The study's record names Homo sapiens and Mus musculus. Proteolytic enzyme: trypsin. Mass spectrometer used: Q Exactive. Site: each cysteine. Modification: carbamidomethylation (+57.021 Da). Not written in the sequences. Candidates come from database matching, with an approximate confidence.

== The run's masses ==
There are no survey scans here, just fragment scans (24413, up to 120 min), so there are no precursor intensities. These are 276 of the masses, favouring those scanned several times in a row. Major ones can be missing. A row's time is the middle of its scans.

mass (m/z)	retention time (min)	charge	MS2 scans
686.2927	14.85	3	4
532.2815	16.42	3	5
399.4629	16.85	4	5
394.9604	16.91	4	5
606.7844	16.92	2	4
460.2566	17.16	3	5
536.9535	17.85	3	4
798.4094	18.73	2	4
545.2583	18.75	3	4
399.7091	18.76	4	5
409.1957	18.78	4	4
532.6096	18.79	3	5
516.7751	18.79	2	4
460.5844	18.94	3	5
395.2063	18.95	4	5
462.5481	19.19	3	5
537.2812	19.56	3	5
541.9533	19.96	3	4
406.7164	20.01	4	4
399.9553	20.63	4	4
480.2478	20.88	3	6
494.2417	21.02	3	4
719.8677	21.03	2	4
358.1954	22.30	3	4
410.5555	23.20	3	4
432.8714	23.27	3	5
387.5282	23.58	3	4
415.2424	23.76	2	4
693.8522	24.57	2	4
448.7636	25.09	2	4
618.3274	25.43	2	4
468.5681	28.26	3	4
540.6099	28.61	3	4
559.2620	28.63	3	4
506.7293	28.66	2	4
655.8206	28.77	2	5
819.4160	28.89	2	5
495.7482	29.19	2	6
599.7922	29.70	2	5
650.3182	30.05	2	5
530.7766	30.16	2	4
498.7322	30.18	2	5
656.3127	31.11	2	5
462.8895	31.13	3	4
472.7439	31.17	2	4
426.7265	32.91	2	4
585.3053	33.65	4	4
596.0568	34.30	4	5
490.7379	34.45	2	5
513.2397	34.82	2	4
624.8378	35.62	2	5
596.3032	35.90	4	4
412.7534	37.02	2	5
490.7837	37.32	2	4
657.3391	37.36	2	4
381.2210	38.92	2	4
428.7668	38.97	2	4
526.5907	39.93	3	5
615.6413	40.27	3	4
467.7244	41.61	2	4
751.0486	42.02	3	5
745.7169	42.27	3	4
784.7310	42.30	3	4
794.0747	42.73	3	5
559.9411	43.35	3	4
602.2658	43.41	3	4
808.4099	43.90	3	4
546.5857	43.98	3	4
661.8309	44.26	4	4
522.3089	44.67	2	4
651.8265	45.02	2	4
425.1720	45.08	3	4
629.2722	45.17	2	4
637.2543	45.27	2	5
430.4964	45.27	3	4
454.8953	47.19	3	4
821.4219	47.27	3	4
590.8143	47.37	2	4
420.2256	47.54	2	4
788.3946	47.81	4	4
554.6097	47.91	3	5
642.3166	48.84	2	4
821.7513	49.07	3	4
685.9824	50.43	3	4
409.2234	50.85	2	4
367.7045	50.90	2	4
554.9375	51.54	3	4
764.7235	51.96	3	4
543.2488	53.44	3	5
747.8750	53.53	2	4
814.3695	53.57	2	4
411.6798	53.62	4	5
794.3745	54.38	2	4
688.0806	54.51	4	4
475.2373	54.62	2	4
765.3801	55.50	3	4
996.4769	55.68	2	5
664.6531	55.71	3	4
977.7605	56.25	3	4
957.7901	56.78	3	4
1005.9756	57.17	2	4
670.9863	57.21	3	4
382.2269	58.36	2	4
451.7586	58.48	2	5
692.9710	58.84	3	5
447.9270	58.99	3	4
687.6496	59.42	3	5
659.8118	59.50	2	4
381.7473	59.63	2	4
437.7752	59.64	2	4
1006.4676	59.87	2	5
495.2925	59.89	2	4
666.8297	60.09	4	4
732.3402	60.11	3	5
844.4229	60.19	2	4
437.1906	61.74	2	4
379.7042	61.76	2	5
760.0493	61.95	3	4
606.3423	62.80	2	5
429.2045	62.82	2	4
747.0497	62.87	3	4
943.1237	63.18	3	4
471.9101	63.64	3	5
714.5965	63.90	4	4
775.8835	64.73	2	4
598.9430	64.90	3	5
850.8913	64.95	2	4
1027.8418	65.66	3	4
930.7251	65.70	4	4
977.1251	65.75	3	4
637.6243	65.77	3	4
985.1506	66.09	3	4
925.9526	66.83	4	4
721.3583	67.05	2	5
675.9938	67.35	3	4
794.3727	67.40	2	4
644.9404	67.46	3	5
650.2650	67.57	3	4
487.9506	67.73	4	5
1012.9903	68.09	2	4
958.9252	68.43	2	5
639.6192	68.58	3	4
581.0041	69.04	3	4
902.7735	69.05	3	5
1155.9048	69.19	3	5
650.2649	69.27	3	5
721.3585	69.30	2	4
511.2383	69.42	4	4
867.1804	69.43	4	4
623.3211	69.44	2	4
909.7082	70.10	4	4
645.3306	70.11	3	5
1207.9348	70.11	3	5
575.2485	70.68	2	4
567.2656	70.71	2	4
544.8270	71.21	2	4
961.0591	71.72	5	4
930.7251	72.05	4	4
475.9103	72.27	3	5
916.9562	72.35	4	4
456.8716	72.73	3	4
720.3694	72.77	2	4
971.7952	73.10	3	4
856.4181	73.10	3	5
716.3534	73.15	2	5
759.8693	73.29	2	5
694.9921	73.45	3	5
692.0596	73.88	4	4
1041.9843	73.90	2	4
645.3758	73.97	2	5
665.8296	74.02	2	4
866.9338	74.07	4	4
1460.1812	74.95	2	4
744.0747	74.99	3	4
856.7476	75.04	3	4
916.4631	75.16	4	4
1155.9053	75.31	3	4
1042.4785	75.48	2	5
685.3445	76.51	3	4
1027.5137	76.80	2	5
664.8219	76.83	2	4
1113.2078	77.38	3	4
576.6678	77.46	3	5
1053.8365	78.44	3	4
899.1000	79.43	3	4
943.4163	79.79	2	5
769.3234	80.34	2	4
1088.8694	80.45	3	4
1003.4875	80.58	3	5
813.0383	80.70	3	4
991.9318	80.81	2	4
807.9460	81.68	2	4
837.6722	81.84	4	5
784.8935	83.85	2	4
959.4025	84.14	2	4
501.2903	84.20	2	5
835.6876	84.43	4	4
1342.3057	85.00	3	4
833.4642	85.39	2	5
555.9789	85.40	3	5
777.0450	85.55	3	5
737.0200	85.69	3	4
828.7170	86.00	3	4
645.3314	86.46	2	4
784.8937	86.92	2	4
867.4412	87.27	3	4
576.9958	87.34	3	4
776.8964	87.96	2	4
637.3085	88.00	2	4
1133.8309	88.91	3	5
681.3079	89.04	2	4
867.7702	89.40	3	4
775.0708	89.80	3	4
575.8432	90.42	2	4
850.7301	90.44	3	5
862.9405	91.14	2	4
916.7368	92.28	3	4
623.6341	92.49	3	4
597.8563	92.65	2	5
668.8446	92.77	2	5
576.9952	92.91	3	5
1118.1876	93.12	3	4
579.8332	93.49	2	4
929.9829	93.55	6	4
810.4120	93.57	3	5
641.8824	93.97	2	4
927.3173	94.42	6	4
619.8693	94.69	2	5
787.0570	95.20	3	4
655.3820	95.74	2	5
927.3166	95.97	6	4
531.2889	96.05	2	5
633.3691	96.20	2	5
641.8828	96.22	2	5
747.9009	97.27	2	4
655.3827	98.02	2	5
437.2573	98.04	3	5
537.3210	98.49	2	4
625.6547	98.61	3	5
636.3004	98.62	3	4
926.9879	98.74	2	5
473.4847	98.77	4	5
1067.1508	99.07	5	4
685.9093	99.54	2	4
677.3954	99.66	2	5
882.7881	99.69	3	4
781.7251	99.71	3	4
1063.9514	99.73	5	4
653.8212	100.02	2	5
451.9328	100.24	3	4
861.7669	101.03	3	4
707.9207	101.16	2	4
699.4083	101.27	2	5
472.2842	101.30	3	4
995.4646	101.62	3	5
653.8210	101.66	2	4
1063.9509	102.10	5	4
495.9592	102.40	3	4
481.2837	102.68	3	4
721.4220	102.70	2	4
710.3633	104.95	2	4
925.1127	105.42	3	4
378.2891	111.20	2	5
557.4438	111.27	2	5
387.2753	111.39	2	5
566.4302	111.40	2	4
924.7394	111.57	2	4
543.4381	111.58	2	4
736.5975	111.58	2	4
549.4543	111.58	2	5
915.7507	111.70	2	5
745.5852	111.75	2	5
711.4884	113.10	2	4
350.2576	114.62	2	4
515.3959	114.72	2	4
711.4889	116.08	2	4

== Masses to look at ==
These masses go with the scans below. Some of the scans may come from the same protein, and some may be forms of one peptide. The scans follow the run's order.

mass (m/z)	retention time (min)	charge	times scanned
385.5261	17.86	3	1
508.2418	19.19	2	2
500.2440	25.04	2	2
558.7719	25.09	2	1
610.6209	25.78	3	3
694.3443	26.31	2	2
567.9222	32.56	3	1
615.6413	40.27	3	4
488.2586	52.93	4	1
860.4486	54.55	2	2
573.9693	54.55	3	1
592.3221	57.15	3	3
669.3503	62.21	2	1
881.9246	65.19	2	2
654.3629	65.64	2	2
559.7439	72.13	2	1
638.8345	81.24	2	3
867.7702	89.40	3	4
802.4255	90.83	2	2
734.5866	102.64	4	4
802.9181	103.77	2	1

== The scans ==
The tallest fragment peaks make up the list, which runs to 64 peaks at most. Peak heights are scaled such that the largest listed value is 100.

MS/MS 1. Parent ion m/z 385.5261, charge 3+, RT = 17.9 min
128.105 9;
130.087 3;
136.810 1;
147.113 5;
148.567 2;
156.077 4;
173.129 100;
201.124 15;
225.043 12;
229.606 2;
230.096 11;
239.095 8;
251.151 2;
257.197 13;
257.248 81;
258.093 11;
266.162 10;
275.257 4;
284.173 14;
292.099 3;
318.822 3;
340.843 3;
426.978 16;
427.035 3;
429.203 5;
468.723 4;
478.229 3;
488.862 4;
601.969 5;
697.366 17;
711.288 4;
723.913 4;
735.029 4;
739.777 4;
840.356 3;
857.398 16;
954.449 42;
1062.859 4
Possible peptides:
* TVPCGNELHK [0.99]
Source protein: Ras-related protein Rab-31 (RAB31, Q13636)
Ion assignments: [(173.13, "a(2)"), (954.45, "y(8)"), (697.37, "y(6)"), (857.40, "y(7)"), (201.12, "b(2)"), (284.17, "y(2)"), (230.10, "internal PC-CO"), (258.09, "internal PC"), (266.16, "y(2)-H2O"), (429.20, "y(7)^2+"), (147.11, "y(1)"), (468.72, "y(8)-H2O^2+"), (318.82, "y(8)^3+"), (130.09, "y(1)-NH3"), (251.15, "internal LH")]

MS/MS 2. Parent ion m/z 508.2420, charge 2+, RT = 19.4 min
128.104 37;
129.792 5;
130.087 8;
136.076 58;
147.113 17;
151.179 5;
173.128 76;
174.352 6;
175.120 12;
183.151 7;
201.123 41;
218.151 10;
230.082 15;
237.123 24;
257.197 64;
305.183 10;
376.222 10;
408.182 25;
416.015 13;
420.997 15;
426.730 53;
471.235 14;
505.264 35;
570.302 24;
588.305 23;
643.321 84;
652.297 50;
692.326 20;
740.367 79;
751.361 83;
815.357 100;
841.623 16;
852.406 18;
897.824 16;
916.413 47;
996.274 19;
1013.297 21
Possible peptides:
* VTYM[+15.9949]EASAK [0.99]
Source protein: Ras-related protein R-Ras2 (RRAS2, P62070)
Ion assignments: [(815.36, "y(7)"), (751.36, "y(7)-CH4SO"), (173.13, "a(2)"), (136.08, "immonium Y"), (652.30, "y(6)"), (916.41, "y(8)"), (201.12, "b(2)"), (505.26, "y(5)"), (408.18, "y(7)^2+"), (147.11, "y(1)"), (305.18, "y(3)"), (218.15, "y(2)"), (376.22, "y(4)"), (130.09, "y(1)-NH3")]

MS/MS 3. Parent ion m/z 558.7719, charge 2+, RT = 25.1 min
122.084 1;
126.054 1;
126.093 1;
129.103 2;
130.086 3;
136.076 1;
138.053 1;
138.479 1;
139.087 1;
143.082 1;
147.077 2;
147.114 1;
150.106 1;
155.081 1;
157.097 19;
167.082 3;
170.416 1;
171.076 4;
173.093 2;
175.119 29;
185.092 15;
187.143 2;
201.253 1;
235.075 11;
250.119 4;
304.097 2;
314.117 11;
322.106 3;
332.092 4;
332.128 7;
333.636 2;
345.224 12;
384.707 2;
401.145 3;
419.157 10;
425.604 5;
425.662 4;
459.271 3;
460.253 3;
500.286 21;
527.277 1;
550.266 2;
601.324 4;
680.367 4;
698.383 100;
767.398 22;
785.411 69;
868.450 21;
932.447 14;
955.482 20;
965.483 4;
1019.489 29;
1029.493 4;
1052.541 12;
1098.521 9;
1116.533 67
Possible peptides:
* PSM[+15.9949]SPTPLDR [0.99]
Source protein: Serine/arginine repetitive matrix protein 2 (SRRM2, Q9UQ35)
Ion assignments: [(698.38, "y(6)"), (785.41, "y(7)"), (1116.53, "prec"), (1019.49, "y(9)"), (175.12, "y(1)"), (767.40, "y(7)-H2O"), (500.29, "y(4)"), (868.45, "y(8)-CH4SO"), (955.48, "y(9)-CH4SO"), (157.10, "a(2)"), (185.09, "b(2)"), (932.45, "y(8)"), (314.12, "b(3)-H2O"), (235.08, "internal SM[+15.9949]"), (419.16, "b(4)"), (332.13, "b(3)"), (601.32, "y(5)"), (680.37, "y(6)-H2O"), (401.15, "b(4)-H2O"), (322.11, "internal SM[+15.9949]S"), (167.08, "b(2)-H2O"), (304.10, "internal SM[+15.9949]S-H2O"), (550.27, "prec-NH3^2+")]

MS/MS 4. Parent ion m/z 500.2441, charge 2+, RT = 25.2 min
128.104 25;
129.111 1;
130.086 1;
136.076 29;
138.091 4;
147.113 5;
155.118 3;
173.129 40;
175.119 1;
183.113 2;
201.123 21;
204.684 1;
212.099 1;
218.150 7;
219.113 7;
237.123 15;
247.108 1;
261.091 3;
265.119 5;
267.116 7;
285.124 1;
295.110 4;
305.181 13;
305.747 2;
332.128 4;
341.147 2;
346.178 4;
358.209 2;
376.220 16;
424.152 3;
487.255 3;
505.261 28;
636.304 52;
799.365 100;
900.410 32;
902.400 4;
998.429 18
Relative to scan 2, the neutral mass is about 16.00 Da lighter. Shared peaks include that scan's b(2), y(1), y(2), y(3), y(4) and y(5). Shifted by that mass: scan 2's y(6) to 636.30, y(7) to 799.37, y(8) to 900.41.
Possible peptides:
* VTYMEASAK [0.99]
Source protein: Ras-related protein R-Ras2 (RRAS2, P62070)
Ion assignments: [(799.37, "y(7)"), (636.30, "y(6)"), (173.13, "a(2)"), (900.41, "y(8)"), (136.08, "immonium Y"), (505.26, "y(5)"), (201.12, "b(2)"), (376.22, "y(4)"), (237.12, "internal TY-CO"), (305.18, "y(3)"), (267.12, "internal YM-CO"), (218.15, "y(2)"), (147.11, "y(1)"), (265.12, "internal TY"), (332.13, "internal MEA"), (295.11, "internal YM"), (346.18, "b(3)-H2O"), (261.09, "internal ME"), (424.15, "internal YME"), (487.26, "y(5)-H2O"), (183.11, "b(2)-H2O"), (358.21, "y(4)-H2O"), (247.11, "internal TY-H2O"), (130.09, "y(1)-NH3")]

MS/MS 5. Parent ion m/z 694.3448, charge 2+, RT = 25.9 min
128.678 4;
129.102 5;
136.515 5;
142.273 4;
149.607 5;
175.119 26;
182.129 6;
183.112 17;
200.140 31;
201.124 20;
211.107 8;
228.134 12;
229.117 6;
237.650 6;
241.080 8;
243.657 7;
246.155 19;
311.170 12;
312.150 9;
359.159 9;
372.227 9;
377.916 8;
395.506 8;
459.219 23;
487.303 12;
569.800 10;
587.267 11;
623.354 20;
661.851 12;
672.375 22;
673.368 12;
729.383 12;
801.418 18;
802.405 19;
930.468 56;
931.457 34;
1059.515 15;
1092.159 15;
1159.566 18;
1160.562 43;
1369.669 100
Possible peptides:
* QVTQ[+0.9840]EEGQQLAR [0.95]
Source protein: Ras-related protein R-Ras2 (RRAS2, P62070)
Ion assignments: [(930.47, "y(8)"), (1160.56, "y(10)"), (200.14, "a(2)"), (175.12, "y(1)"), (672.38, "y(6)"), (201.12, "internal VT"), (246.16, "y(2)"), (801.42, "y(7)"), (183.11, "internal VT-H2O"), (1059.52, "y(9)"), (311.17, "b(3)-H2O"), (487.30, "y(4)"), (228.13, "b(2)"), (587.27, "b(5)"), (312.15, "b(3)-NH3"), (211.11, "b(2)-NH3")]

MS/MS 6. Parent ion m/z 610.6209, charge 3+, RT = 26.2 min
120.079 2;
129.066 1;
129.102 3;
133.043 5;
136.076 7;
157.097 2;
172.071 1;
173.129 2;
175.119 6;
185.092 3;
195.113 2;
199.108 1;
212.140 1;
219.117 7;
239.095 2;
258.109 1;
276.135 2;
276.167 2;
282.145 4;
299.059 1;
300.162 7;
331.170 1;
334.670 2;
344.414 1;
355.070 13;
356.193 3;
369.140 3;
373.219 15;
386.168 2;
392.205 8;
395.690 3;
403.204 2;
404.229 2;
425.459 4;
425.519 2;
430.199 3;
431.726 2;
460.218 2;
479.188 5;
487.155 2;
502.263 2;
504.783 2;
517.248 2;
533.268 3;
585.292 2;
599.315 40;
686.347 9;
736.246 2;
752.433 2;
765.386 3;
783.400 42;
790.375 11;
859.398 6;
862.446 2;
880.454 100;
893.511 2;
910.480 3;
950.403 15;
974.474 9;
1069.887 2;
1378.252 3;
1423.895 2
Possible peptides:
* KFQEQECPPSPEPTR [0.99]
Source protein: Ras-related protein R-Ras2 (RRAS2, P62070)
Ion assignments: [(880.45, "y(8)"), (783.40, "y(7)"), (599.32, "y(5)"), (373.22, "y(3)"), (950.40, "b(7)"), (790.38, "b(6)"), (686.35, "y(6)"), (392.21, "y(7)^2+"), (300.16, "y(5)^2+"), (175.12, "y(1)"), (133.04, "immonium C(cam)"), (282.15, "internal PPS"), (395.69, "b(6)^2+"), (533.27, "b(4)"), (765.39, "y(7)-H2O"), (185.09, "internal PS"), (356.19, "y(3)-NH3"), (862.45, "y(8)-H2O"), (195.11, "internal PP"), (120.08, "immonium F"), (431.73, "y(8)-H2O^2+"), (502.26, "y(4)"), (404.23, "b(3)"), (157.10, "internal PS-CO"), (276.14, "internal FQ"), (276.17, "b(2)"), (334.67, "y(6)-H2O^2+"), (386.17, "internal QEQ"), (258.11, "internal QE"), (331.17, "b(5)^2+"), (199.11, "internal PT")]

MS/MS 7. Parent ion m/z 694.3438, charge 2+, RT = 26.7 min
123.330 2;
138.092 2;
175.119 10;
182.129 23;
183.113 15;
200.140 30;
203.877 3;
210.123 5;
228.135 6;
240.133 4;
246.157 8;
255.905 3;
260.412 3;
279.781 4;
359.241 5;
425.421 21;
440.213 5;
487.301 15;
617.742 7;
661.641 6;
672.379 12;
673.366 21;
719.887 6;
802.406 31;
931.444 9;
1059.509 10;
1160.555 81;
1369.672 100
Same precursor as scan 5. A modification may sit on another residue here, which would move the fragments between the two sites. The peaks in common include that scan's b(2), y(1), y(2), y(4), y(9) and y(10).
Possible peptides:
* QVTQEEGQ[+0.9840]QLAR [0.90]
* QVTQEEGQQ[+0.9840]LAR [0.05]
Too few site-determining ions to place the modification firmly.
Source protein: Ras-related protein R-Ras2 (RRAS2, P62070)
Ion assignments (top candidate): [(1160.56, "y(10)"), (802.41, "y(7)"), (200.14, "a(2)"), (673.37, "y(6)"), (487.30, "y(4)"), (1059.51, "y(9)"), (175.12, "y(1)"), (931.44, "y(8)"), (246.16, "y(2)"), (228.14, "b(2)"), (440.21, "b(4)-NH3"), (359.24, "y(3)"), (210.12, "b(2)-H2O")]

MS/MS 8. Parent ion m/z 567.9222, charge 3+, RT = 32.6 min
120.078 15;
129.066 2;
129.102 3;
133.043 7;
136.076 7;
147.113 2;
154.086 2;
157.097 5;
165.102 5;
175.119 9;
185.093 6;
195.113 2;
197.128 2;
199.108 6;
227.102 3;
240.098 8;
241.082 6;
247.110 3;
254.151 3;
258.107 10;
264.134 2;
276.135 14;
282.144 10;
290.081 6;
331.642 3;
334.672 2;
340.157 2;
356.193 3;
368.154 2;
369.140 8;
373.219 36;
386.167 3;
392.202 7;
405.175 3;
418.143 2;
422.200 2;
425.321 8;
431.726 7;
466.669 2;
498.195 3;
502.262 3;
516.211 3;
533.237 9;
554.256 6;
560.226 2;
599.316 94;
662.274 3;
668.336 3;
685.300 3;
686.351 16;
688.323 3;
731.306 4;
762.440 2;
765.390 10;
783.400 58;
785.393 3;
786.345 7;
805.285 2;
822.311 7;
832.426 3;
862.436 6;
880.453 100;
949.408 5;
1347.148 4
Against scan 6, this peptide measures about 128.10 Da lighter. Recurring here: scan 6's y(1), y(3), y(4), y(5), y(6), y(7), y(7)^2+ and y(8). Shifted by that mass: scan 6's b(3) to 276.14 (b(2) here), b(4) to 405.18 (b(3) here), b(6) to 662.27 (b(5) here), b(7) to 822.31 (b(6) here).
Possible peptides:
* FQEQECPPSPEPTR [0.99]
Source protein: Ras-related protein R-Ras2 (RRAS2, P62070)
Ion assignments: [(880.45, "y(8)"), (599.32, "y(5)"), (783.40, "y(7)"), (373.22, "y(3)"), (686.35, "y(6)"), (276.14, "b(2)"), (765.39, "y(7)-H2O"), (282.14, "internal PPS"), (258.11, "internal QE"), (533.24, "b(4)"), (175.12, "y(1)"), (240.10, "internal QE-H2O"), (431.73, "y(8)-H2O^2+"), (133.04, "immonium C(cam)"), (392.20, "y(7)^2+"), (822.31, "b(6)"), (185.09, "internal PS"), (862.44, "y(8)-H2O"), (199.11, "internal PT"), (290.08, "internal EC"), (157.10, "internal PS-CO"), (502.26, "y(4)"), (516.21, "b(4)-NH3"), (356.19, "y(3)-NH3"), (662.27, "b(5)"), (386.17, "internal QEQ"), (227.10, "internal PE"), (668.34, "y(6)-H2O"), (405.18, "b(3)"), (264.13, "internal PPS-H2O"), (805.29, "b(6)-NH3"), (418.14, "internal QEC"), (334.67, "y(6)-H2O^2+"), (195.11, "internal PP"), (368.15, "internal QEQ-H2O")]

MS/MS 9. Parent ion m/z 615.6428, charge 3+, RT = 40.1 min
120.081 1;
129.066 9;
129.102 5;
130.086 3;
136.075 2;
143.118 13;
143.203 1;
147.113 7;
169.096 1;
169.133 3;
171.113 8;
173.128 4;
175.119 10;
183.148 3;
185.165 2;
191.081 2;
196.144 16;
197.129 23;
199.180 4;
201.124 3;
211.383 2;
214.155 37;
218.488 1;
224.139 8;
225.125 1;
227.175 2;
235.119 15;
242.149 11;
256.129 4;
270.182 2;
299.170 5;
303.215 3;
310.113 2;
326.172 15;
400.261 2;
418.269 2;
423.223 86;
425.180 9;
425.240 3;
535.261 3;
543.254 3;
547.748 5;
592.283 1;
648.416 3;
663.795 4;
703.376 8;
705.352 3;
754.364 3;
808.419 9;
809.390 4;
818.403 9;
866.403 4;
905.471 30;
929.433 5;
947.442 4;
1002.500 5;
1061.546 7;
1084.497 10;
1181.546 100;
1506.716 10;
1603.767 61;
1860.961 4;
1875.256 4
Possible peptides:
* QIPPLDPHEN[+0.9840]GNNGTIK [0.95]
Source protein: Ras-related protein Rab-31 (RAB31, Q13636)
Ion assignments: [(1181.55, "y(11)"), (423.22, "internal PPLD"), (1603.77, "y(15)"), (214.16, "a(2)"), (235.12, "internal PH"), (326.17, "internal PLD"), (242.15, "b(2)"), (1506.72, "y(14)"), (1084.50, "y(10)"), (818.40, "y(8)"), (703.38, "y(7)"), (224.14, "b(2)-H2O"), (147.11, "y(1)"), (929.43, "y(9)-H2O"), (129.10, "y(1)-H2O"), (947.44, "y(9)"), (130.09, "y(1)-NH3"), (201.12, "y(4)-NH3^2+"), (535.26, "y(15)^3+"), (418.27, "y(4)"), (400.26, "y(4)-H2O"), (225.13, "b(2)-NH3")]

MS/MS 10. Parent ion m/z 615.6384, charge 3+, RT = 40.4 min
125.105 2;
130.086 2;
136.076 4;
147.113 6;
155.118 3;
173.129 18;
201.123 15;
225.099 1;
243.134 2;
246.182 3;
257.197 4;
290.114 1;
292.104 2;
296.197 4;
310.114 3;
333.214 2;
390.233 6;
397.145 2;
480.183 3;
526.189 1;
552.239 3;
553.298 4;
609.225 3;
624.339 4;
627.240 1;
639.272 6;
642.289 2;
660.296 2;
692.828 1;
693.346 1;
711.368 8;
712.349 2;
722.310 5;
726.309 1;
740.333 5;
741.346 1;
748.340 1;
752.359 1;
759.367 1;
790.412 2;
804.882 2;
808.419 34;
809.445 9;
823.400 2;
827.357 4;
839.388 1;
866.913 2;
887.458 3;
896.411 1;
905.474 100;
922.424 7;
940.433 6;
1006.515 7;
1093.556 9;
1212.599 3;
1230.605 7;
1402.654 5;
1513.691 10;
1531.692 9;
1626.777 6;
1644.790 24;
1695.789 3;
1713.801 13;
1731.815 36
Possible peptides:
* LSLEGDHSTPPSAYGSVK [0.99]
Source protein: Annexin A2 (ANXA2, P07355) (or a close relative)
Ion assignments: [(905.47, "y(9)"), (1731.82, "y(17)"), (808.42, "y(8)"), (1644.79, "y(16)"), (173.13, "a(2)"), (201.12, "b(2)"), (1713.80, "y(17)-H2O"), (1513.69, "y(15)-H2O"), (1531.69, "y(15)"), (1093.56, "y(11)"), (711.37, "y(7)"), (922.42, "b(9)-H2O"), (1006.52, "y(10)"), (1230.61, "y(12)"), (147.11, "y(1)"), (1626.78, "y(16)-H2O"), (940.43, "b(9)"), (390.23, "y(4)"), (1402.65, "y(14)"), (553.30, "y(5)"), (624.34, "y(6)"), (296.20, "b(3)-H2O"), (136.08, "immonium Y"), (246.18, "y(2)"), (1212.60, "y(12)-H2O"), (887.46, "y(9)-H2O"), (310.11, "internal GDH"), (130.09, "y(1)-NH3"), (397.15, "internal GDHS"), (333.21, "y(3)"), (790.41, "y(8)-H2O"), (243.13, "internal LE"), (692.83, "y(14)-H2O^2+"), (752.36, "b(7)"), (839.39, "b(8)"), (693.35, "y(7)-H2O"), (225.10, "internal HS")]

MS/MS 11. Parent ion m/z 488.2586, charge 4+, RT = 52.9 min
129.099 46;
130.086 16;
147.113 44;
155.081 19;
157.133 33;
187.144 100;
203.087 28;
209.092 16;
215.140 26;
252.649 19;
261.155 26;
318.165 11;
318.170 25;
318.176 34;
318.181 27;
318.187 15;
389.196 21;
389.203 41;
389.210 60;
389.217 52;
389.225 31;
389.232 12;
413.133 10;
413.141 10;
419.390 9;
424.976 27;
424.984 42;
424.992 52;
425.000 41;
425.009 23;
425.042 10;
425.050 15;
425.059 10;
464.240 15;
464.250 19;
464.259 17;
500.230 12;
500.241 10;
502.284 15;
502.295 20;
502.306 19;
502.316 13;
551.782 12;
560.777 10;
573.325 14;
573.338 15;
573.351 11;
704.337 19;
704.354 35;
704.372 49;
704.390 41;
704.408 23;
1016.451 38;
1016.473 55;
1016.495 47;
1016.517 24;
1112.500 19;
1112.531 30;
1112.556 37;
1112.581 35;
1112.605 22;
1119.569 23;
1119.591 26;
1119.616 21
Possible peptides:
* ELKEHGPENIVMAIAGNK [0.90]
Source protein: Ras-related protein Rab-31 (RAB31, Q13636)
Ion assignments: [(1016.47, "b(9)-H2O"), (389.22, "y(4)"), (704.37, "y(7)"), (147.11, "y(1)"), (318.18, "y(3)"), (215.14, "a(2)"), (261.16, "y(2)"), (502.30, "y(5)"), (130.09, "y(1)-NH3"), (573.34, "y(6)")]

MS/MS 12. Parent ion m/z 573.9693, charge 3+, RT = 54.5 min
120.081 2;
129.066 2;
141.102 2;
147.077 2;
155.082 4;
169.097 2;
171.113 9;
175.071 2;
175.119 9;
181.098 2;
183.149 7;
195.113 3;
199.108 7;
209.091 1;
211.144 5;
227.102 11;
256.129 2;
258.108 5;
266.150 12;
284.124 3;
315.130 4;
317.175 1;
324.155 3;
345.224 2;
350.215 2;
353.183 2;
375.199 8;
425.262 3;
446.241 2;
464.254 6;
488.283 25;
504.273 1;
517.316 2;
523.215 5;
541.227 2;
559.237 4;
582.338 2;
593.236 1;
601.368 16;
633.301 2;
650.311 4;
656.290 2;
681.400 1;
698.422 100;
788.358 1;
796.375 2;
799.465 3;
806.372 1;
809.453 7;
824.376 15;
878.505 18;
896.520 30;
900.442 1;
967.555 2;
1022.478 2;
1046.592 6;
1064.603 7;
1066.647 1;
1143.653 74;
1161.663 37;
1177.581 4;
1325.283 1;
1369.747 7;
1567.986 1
Possible peptides:
* SSTGPEPPAPTPLLAER [0.99]
Source protein: Serine/arginine repetitive matrix protein 2 (SRRM2, Q9UQ35)
Ion assignments: [(698.42, "y(6)"), (1143.65, "y(11)-H2O"), (1161.66, "y(11)"), (896.52, "y(8)"), (488.28, "y(4)"), (878.51, "y(8)-H2O"), (601.37, "y(5)"), (824.38, "b(9)"), (266.15, "internal PPA"), (227.10, "internal PE"), (171.11, "internal PT-CO"), (175.12, "y(1)"), (375.20, "y(3)"), (1369.75, "y(13)-H2O"), (199.11, "internal PT"), (1064.60, "y(10)"), (183.15, "internal PL-CO"), (1046.59, "y(10)-H2O"), (211.14, "internal PL"), (258.11, "b(3)-H2O"), (155.08, "internal GP"), (315.13, "b(4)-H2O"), (559.24, "b(6)"), (799.47, "y(7)"), (284.12, "internal GPE"), (324.16, "internal PEP"), (195.11, "internal PP"), (967.56, "y(9)"), (181.10, "internal PT-H2O"), (175.07, "b(2)"), (169.10, "internal PA"), (1022.48, "b(11)"), (541.23, "b(6)-H2O"), (256.13, "internal TGP"), (147.08, "a(2)"), (656.29, "b(7)"), (141.10, "internal PA-CO"), (681.40, "y(6)-NH3"), (806.37, "b(9)-H2O"), (209.09, "internal PE-H2O")]

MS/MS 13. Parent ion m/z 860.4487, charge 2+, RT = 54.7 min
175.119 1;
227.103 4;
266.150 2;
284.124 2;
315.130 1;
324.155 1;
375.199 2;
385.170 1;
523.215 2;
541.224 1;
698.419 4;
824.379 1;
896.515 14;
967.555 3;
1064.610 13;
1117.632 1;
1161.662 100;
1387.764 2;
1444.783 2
Same neutral mass as scan 12, at another charge and at about the same time. Recurring here: that scan's b(9), y(1), y(3), y(6), y(8), y(9), y(10) and y(11).
Possible peptides:
* SSTGPEPPAPTPLLAER [0.99]
Source protein: Serine/arginine repetitive matrix protein 2 (SRRM2, Q9UQ35)
Ion assignments: [(1161.66, "y(11)"), (896.52, "y(8)"), (1064.61, "y(10)"), (227.10, "internal PE"), (698.42, "y(6)"), (967.56, "y(9)"), (1387.76, "y(13)"), (1444.78, "y(14)"), (284.12, "internal GPE"), (266.15, "internal PPA"), (375.20, "y(3)"), (385.17, "internal TGPE"), (541.22, "b(6)-H2O"), (824.38, "b(9)"), (324.16, "internal PEP"), (175.12, "y(1)"), (315.13, "b(4)-H2O")]

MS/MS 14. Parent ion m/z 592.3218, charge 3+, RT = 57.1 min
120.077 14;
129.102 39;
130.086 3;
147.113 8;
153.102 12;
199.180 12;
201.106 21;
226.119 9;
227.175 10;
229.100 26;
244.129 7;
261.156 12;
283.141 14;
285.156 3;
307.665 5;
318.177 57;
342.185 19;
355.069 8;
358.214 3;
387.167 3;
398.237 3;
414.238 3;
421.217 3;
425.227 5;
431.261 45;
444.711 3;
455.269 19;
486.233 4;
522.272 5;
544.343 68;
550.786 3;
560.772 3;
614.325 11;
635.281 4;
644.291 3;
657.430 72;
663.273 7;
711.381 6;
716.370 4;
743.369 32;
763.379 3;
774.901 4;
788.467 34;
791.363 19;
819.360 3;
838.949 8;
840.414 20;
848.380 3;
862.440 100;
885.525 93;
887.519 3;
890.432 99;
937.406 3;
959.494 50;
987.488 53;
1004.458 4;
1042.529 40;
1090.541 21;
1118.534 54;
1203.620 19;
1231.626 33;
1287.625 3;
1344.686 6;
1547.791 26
Possible peptides:
* VKDRDEFPMILIGNK [0.99]
Source protein: Ras-related protein R-Ras2 (RRAS2, P62070)
Ion assignments: [(862.44, "a(7)"), (890.43, "b(7)"), (885.53, "y(8)"), (657.43, "y(6)"), (544.34, "y(5)"), (318.18, "y(3)"), (1118.53, "b(9)"), (987.49, "b(8)"), (959.49, "a(8)"), (431.26, "y(4)"), (129.10, "y(1)-H2O"), (788.47, "y(7)"), (1231.63, "b(10)"), (743.37, "b(6)"), (1547.79, "y(13)"), (229.10, "internal PM"), (201.11, "internal PM-CO"), (1090.54, "a(9)"), (342.19, "internal PMI"), (1203.62, "a(10)"), (455.27, "internal PMIL"), (261.16, "y(2)"), (199.18, "internal IL-CO"), (614.33, "b(5)"), (227.18, "internal IL"), (147.11, "y(1)"), (244.13, "y(2)-NH3"), (1344.69, "b(11)"), (307.67, "b(5)^2+"), (358.21, "internal MIL"), (130.09, "y(1)-NH3"), (285.16, "internal IGN"), (414.24, "y(4)-NH3"), (398.24, "internal LIGN")]

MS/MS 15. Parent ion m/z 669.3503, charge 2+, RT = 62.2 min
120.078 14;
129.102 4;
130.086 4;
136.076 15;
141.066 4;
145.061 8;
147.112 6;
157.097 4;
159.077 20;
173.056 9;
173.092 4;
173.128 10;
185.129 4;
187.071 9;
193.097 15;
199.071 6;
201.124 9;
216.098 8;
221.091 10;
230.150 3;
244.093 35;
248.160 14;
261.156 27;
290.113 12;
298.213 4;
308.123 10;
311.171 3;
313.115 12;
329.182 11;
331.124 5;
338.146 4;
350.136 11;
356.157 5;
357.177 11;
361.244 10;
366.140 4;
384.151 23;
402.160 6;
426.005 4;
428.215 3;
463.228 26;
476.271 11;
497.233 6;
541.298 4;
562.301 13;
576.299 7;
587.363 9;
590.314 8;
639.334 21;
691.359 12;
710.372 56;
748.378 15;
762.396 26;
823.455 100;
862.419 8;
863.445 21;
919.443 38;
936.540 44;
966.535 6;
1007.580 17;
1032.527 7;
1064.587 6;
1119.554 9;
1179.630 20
Possible peptides:
* SAN[+0.9840]GAILAYDITK [0.99]
Source protein: Ras-related protein Rab-43 (RAB43, Q86YS6)
Ion assignments: [(823.46, "y(7)"), (710.37, "y(6)"), (936.54, "y(8)"), (244.09, "internal AN[+0.9840]G"), (384.15, "b(5)-H2O"), (639.33, "y(5)"), (159.08, "b(2)"), (1179.63, "y(11)"), (1007.58, "y(9)"), (136.08, "immonium Y"), (248.16, "y(2)"), (313.12, "b(4)-H2O"), (357.18, "internal N[+0.9840]GAI"), (476.27, "y(4)"), (350.14, "internal AYD"), (361.24, "y(3)"), (173.06, "internal N[+0.9840]G"), (187.07, "internal AN[+0.9840]"), (590.31, "y(11)^2+"), (145.06, "internal N[+0.9840]G-CO"), (402.16, "b(5)"), (497.23, "b(6)-H2O"), (147.11, "y(1)"), (331.12, "b(4)"), (185.13, "internal AI"), (141.07, "b(2)-H2O"), (129.10, "y(1)-H2O"), (130.09, "y(1)-NH3"), (298.21, "internal AIL"), (230.15, "y(2)-H2O")]

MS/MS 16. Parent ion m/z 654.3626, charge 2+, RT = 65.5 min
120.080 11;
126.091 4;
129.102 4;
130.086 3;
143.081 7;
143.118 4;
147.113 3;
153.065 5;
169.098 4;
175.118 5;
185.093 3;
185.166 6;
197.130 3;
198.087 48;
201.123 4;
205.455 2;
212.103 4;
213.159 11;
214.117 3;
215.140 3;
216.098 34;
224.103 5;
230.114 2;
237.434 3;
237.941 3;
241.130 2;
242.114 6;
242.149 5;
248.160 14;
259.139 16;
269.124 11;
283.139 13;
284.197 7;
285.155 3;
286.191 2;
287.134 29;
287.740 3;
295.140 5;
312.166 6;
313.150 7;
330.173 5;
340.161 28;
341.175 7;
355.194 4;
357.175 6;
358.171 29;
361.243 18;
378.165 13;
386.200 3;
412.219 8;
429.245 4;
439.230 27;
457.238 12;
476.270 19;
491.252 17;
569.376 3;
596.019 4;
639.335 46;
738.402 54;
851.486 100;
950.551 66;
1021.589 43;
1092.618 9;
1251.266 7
Possible peptides:
* GSAAAVIVYDITK [0.99]
Source protein: Ras-related protein Rab-31 (RAB31, Q13636)
Ion assignments: [(851.49, "y(7)"), (950.55, "y(8)"), (738.40, "y(6)"), (198.09, "b(3)-H2O"), (639.34, "y(5)"), (1021.59, "y(9)"), (216.10, "b(3)"), (287.13, "b(4)"), (358.17, "b(5)"), (340.16, "b(5)-H2O"), (439.23, "b(6)-H2O"), (476.27, "y(4)"), (361.24, "y(3)"), (491.25, "internal IVYD"), (259.14, "a(4)"), (248.16, "y(2)"), (378.17, "internal VYD"), (457.24, "b(6)"), (269.12, "b(4)-H2O"), (213.16, "internal VI"), (1092.62, "y(10)"), (143.08, "internal AA"), (284.20, "internal AVI"), (185.17, "internal VI-CO"), (242.15, "internal AAV"), (429.25, "a(6)"), (129.10, "y(1)-H2O"), (212.10, "internal SAA-H2O"), (197.13, "internal IT-H2O"), (214.12, "internal AAA"), (147.11, "y(1)"), (130.09, "y(1)-NH3"), (215.14, "internal IT"), (230.11, "internal SAA")]

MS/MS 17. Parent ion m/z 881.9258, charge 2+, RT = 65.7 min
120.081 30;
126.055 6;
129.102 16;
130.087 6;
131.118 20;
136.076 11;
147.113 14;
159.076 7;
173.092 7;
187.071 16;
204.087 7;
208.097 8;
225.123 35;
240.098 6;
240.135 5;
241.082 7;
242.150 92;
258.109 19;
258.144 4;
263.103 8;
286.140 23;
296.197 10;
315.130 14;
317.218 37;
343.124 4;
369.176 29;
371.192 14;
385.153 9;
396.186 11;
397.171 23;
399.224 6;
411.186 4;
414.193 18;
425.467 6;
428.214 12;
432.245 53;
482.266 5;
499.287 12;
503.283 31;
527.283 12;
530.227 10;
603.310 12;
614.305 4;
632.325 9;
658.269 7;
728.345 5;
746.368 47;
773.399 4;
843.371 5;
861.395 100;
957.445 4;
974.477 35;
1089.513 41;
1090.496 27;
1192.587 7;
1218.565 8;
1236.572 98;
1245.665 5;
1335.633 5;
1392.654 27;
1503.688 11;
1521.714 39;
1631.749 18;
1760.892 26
Possible peptides: none found

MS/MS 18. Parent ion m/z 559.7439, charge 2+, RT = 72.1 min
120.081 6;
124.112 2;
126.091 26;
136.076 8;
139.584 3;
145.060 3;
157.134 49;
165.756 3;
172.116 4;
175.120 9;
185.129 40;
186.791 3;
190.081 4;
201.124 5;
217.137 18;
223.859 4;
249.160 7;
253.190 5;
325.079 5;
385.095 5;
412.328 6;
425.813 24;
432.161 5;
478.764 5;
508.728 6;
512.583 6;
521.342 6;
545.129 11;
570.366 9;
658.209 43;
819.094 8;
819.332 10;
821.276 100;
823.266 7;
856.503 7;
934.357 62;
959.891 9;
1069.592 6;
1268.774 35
Possible peptides:
* ALLYLCGGDD with a sodium ion in place of a proton (+21.982 Da); the site is not settled [0.90]
Source protein: Annexin A2 (ANXA2, P07355) (or a close relative)
Ion assignments: [(821.28, "y(7)"), (934.36, "y(8)"), (157.13, "a(2)"), (658.21, "y(6)"), (185.13, "b(2)"), (545.13, "y(5)"), (136.08, "immonium Y"), (385.10, "y(4)")]

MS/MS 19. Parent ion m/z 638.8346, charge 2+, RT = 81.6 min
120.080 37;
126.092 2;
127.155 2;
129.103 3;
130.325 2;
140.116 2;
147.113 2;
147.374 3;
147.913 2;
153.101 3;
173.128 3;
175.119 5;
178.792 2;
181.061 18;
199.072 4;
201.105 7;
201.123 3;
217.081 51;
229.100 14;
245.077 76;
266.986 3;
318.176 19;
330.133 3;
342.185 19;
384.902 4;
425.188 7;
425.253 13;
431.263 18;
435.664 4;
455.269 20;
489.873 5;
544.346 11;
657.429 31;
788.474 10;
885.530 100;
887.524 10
Relative to scan 14, this peptide measures about 498.29 Da lighter. Shared peaks include that scan's y(1), y(3), y(4), y(5), y(6), y(7) and y(8). Moved by the same mass: scan 14's b(6) to 245.08 (b(2) here).
Possible peptides:
* DEFPMILIGNK [0.99]
Source protein: Ras-related protein R-Ras2 (RRAS2, P62070)
Ion assignments: [(885.53, "y(8)"), (245.08, "b(2)"), (217.08, "a(2)"), (120.08, "immonium F"), (657.43, "y(6)"), (455.27, "internal PMIL"), (342.19, "internal PMI"), (318.18, "y(3)"), (431.26, "y(4)"), (229.10, "internal PM"), (544.35, "y(5)"), (788.47, "y(7)"), (201.11, "internal PM-CO"), (129.10, "y(1)-H2O"), (147.11, "y(1)")]

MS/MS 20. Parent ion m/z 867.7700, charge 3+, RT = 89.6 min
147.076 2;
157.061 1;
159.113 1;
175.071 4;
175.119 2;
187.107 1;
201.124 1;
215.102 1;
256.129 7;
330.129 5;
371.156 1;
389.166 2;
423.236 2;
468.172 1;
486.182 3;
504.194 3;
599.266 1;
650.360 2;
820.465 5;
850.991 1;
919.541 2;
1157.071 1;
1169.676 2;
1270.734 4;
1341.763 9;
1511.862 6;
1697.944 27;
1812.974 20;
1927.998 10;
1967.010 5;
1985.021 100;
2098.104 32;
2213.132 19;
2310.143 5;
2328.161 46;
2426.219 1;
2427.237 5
Possible peptides:
* SSVQEFMTFTSQ[-17.0265]LIVERSSKGTR [0.15]
* SSVQ[-17.0265]EFMTFTSQLIVERSSKGTR [0.15]
Too few site-determining ions to place the modification firmly.
Source protein: Synaptobrevin homolog YKT6 (YKT6, O15498), if the peptide is right
Ion assignments (top candidate): [(2328.16, "y(20)"), (256.13, "b(3)-H2O"), (2427.24, "y(21)"), (2310.14, "y(20)-H2O"), (175.07, "b(2)"), (147.08, "a(2)"), (175.12, "y(1)"), (157.06, "b(2)-H2O")]

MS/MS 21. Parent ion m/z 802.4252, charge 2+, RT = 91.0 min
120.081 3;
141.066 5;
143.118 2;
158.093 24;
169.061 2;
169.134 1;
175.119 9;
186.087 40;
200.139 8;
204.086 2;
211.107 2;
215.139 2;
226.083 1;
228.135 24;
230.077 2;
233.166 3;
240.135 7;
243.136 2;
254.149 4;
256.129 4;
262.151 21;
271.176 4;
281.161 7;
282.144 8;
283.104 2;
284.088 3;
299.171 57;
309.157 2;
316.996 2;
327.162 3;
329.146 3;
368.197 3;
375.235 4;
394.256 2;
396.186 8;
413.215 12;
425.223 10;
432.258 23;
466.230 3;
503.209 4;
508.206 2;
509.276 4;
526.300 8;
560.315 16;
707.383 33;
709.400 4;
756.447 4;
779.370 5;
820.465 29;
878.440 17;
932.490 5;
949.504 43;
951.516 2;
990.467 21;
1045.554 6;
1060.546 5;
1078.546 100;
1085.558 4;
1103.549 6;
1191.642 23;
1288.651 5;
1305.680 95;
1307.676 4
Possible peptides:
* NAINIEELFQGISR [0.99]
Source protein: Ras-related protein Rab-31 (RAB31, Q13636)
Ion assignments: [(1078.55, "y(9)"), (1305.68, "y(11)"), (299.17, "b(3)"), (949.50, "y(8)"), (186.09, "b(2)"), (707.38, "y(6)"), (820.47, "y(7)"), (158.09, "a(2)"), (228.14, "internal IN"), (432.26, "y(4)"), (1191.64, "y(10)"), (262.15, "y(2)"), (560.32, "y(5)"), (413.22, "b(4)"), (175.12, "y(1)"), (282.14, "b(3)-NH3"), (526.30, "b(5)"), (200.14, "internal IN-CO"), (396.19, "b(4)-NH3"), (281.16, "b(3)-H2O"), (1288.65, "y(11)-NH3"), (932.49, "y(8)-NH3"), (1060.55, "y(9)-H2O"), (375.24, "y(3)"), (509.28, "b(5)-NH3"), (271.18, "a(3)"), (120.08, "immonium F"), (243.14, "internal IE"), (215.14, "internal IE-CO"), (169.06, "b(2)-NH3")]

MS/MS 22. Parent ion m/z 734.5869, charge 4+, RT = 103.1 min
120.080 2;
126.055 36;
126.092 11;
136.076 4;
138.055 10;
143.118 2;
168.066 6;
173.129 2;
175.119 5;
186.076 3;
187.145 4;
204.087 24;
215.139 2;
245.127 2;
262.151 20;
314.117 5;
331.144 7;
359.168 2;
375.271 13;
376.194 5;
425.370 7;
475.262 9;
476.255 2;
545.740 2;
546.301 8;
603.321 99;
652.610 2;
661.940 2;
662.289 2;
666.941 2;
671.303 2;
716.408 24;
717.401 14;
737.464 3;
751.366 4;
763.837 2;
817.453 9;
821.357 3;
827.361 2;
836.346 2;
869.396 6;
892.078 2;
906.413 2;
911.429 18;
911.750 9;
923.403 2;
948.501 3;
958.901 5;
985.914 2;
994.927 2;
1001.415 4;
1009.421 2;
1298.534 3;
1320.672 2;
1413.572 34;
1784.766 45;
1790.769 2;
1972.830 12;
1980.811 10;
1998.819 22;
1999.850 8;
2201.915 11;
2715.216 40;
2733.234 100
Possible peptides: none found

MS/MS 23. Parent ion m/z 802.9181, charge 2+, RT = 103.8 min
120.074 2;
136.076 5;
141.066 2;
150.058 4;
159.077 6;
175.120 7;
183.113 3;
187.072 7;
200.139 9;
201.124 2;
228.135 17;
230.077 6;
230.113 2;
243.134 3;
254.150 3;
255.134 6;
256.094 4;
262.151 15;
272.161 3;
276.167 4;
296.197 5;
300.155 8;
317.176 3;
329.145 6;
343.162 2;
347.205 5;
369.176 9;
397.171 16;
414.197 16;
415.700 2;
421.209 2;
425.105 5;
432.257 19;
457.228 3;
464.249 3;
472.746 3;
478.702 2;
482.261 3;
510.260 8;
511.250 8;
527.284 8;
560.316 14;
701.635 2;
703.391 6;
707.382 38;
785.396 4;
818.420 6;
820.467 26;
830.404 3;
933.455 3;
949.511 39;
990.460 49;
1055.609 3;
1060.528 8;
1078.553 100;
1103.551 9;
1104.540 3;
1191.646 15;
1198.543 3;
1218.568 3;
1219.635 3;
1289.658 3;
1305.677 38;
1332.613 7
Relative to scan 21, the neutral mass is about 0.99 Da heavier. Recurring here: that scan's y(4), y(5), y(6), y(7), y(8), y(9), y(10) and y(11). Shifted by that mass: scan 21's b(2) to 187.07, b(3) to 300.16, b(4) to 414.20, b(5) to 527.28.
Possible peptides:
* N[+0.9840]AINIEELFQGISR [0.95]
Source protein: Ras-related protein Rab-31 (RAB31, Q13636)
Ion assignments: [(1078.55, "y(9)"), (949.51, "y(8)"), (707.38, "y(6)"), (1305.68, "y(11)"), (820.47, "y(7)"), (432.26, "y(4)"), (228.14, "internal IN"), (397.17, "b(4)-NH3"), (414.20, "b(4)"), (1191.65, "y(10)"), (262.15, "y(2)"), (560.32, "y(5)"), (200.14, "internal IN-CO"), (300.16, "b(3)"), (510.26, "b(5)-NH3"), (527.28, "b(5)"), (175.12, "y(1)"), (187.07, "b(2)"), (159.08, "a(2)"), (272.16, "a(3)"), (243.13, "internal IE"), (183.11, "internal IS-H2O"), (201.12, "internal IS")]

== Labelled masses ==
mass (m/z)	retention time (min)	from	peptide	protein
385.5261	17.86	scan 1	TVPCGNELHK	RAB31
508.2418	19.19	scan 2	VTYM[+15.9949]EASAK	RRAS2
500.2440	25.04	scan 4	VTYMEASAK	RRAS2
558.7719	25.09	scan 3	PSM[+15.9949]SPTPLDR	SRRM2
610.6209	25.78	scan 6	KFQEQECPPSPEPTR	RRAS2
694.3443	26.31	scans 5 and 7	QVTQ[+0.9840]EEGQQLAR	RRAS2
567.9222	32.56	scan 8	FQEQECPPSPEPTR	RRAS2
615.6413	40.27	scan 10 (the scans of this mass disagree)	LSLEGDHSTPPSAYGSVK	ANXA2 (or a close relative)
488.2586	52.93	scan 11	ELKEHGPENIVMAIAGNK	RAB31
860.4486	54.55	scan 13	SSTGPEPPAPTPLLAER	SRRM2
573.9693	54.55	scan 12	SSTGPEPPAPTPLLAER	SRRM2
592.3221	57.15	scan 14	VKDRDEFPMILIGNK	RRAS2
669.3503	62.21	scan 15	SAN[+0.9840]GAILAYDITK	RAB43
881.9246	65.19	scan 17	unknown	-
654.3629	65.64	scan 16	GSAAAVIVYDITK	RAB31
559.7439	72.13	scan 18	ALLYLCGGDD + a sodium ion in place of a proton (+21.982 Da) (site open)	ANXA2 (or a close relative)
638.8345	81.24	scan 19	DEFPMILIGNK	RRAS2
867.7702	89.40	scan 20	SSVQEFMTFTSQ[-17.0265]LIVERSSKGTR (only a guess)	YKT6, if the peptide is right
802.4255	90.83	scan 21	NAINIEELFQGISR	RAB31
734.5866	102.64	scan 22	unknown	-
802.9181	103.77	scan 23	N[+0.9840]AINIEELFQGISR	RAB31

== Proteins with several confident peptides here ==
- Scans 1, 9, 11, 16, 21 and 23: 5 peptides of Ras-related protein Rab-31 (RAB31, Q13636). These scans cover residues 47-56, 78-90, 103-120 and 152-182 of its 195 residues.
- Scans 2, 4, 5, 6, 7, 8, 14 and 19: 6 peptides of Ras-related protein R-Ras2 (RRAS2, P62070). These scans cover residues 114-128, 136-147, 151-159 and 177-191 of its 204 residues.
- Scans 3, 12 and 13: 2 peptides of Serine/arginine repetitive matrix protein 2 (SRRM2, Q9UQ35). These scans cover residues 357-373 and 2120-2129 of its 2752 residues.
- Scans 10 and 18: 2 peptides of Annexin A2 (ANXA2, P07355). These scans cover residues 11-28 and 330-339 of its 339 residues. Each could also come from a close relative.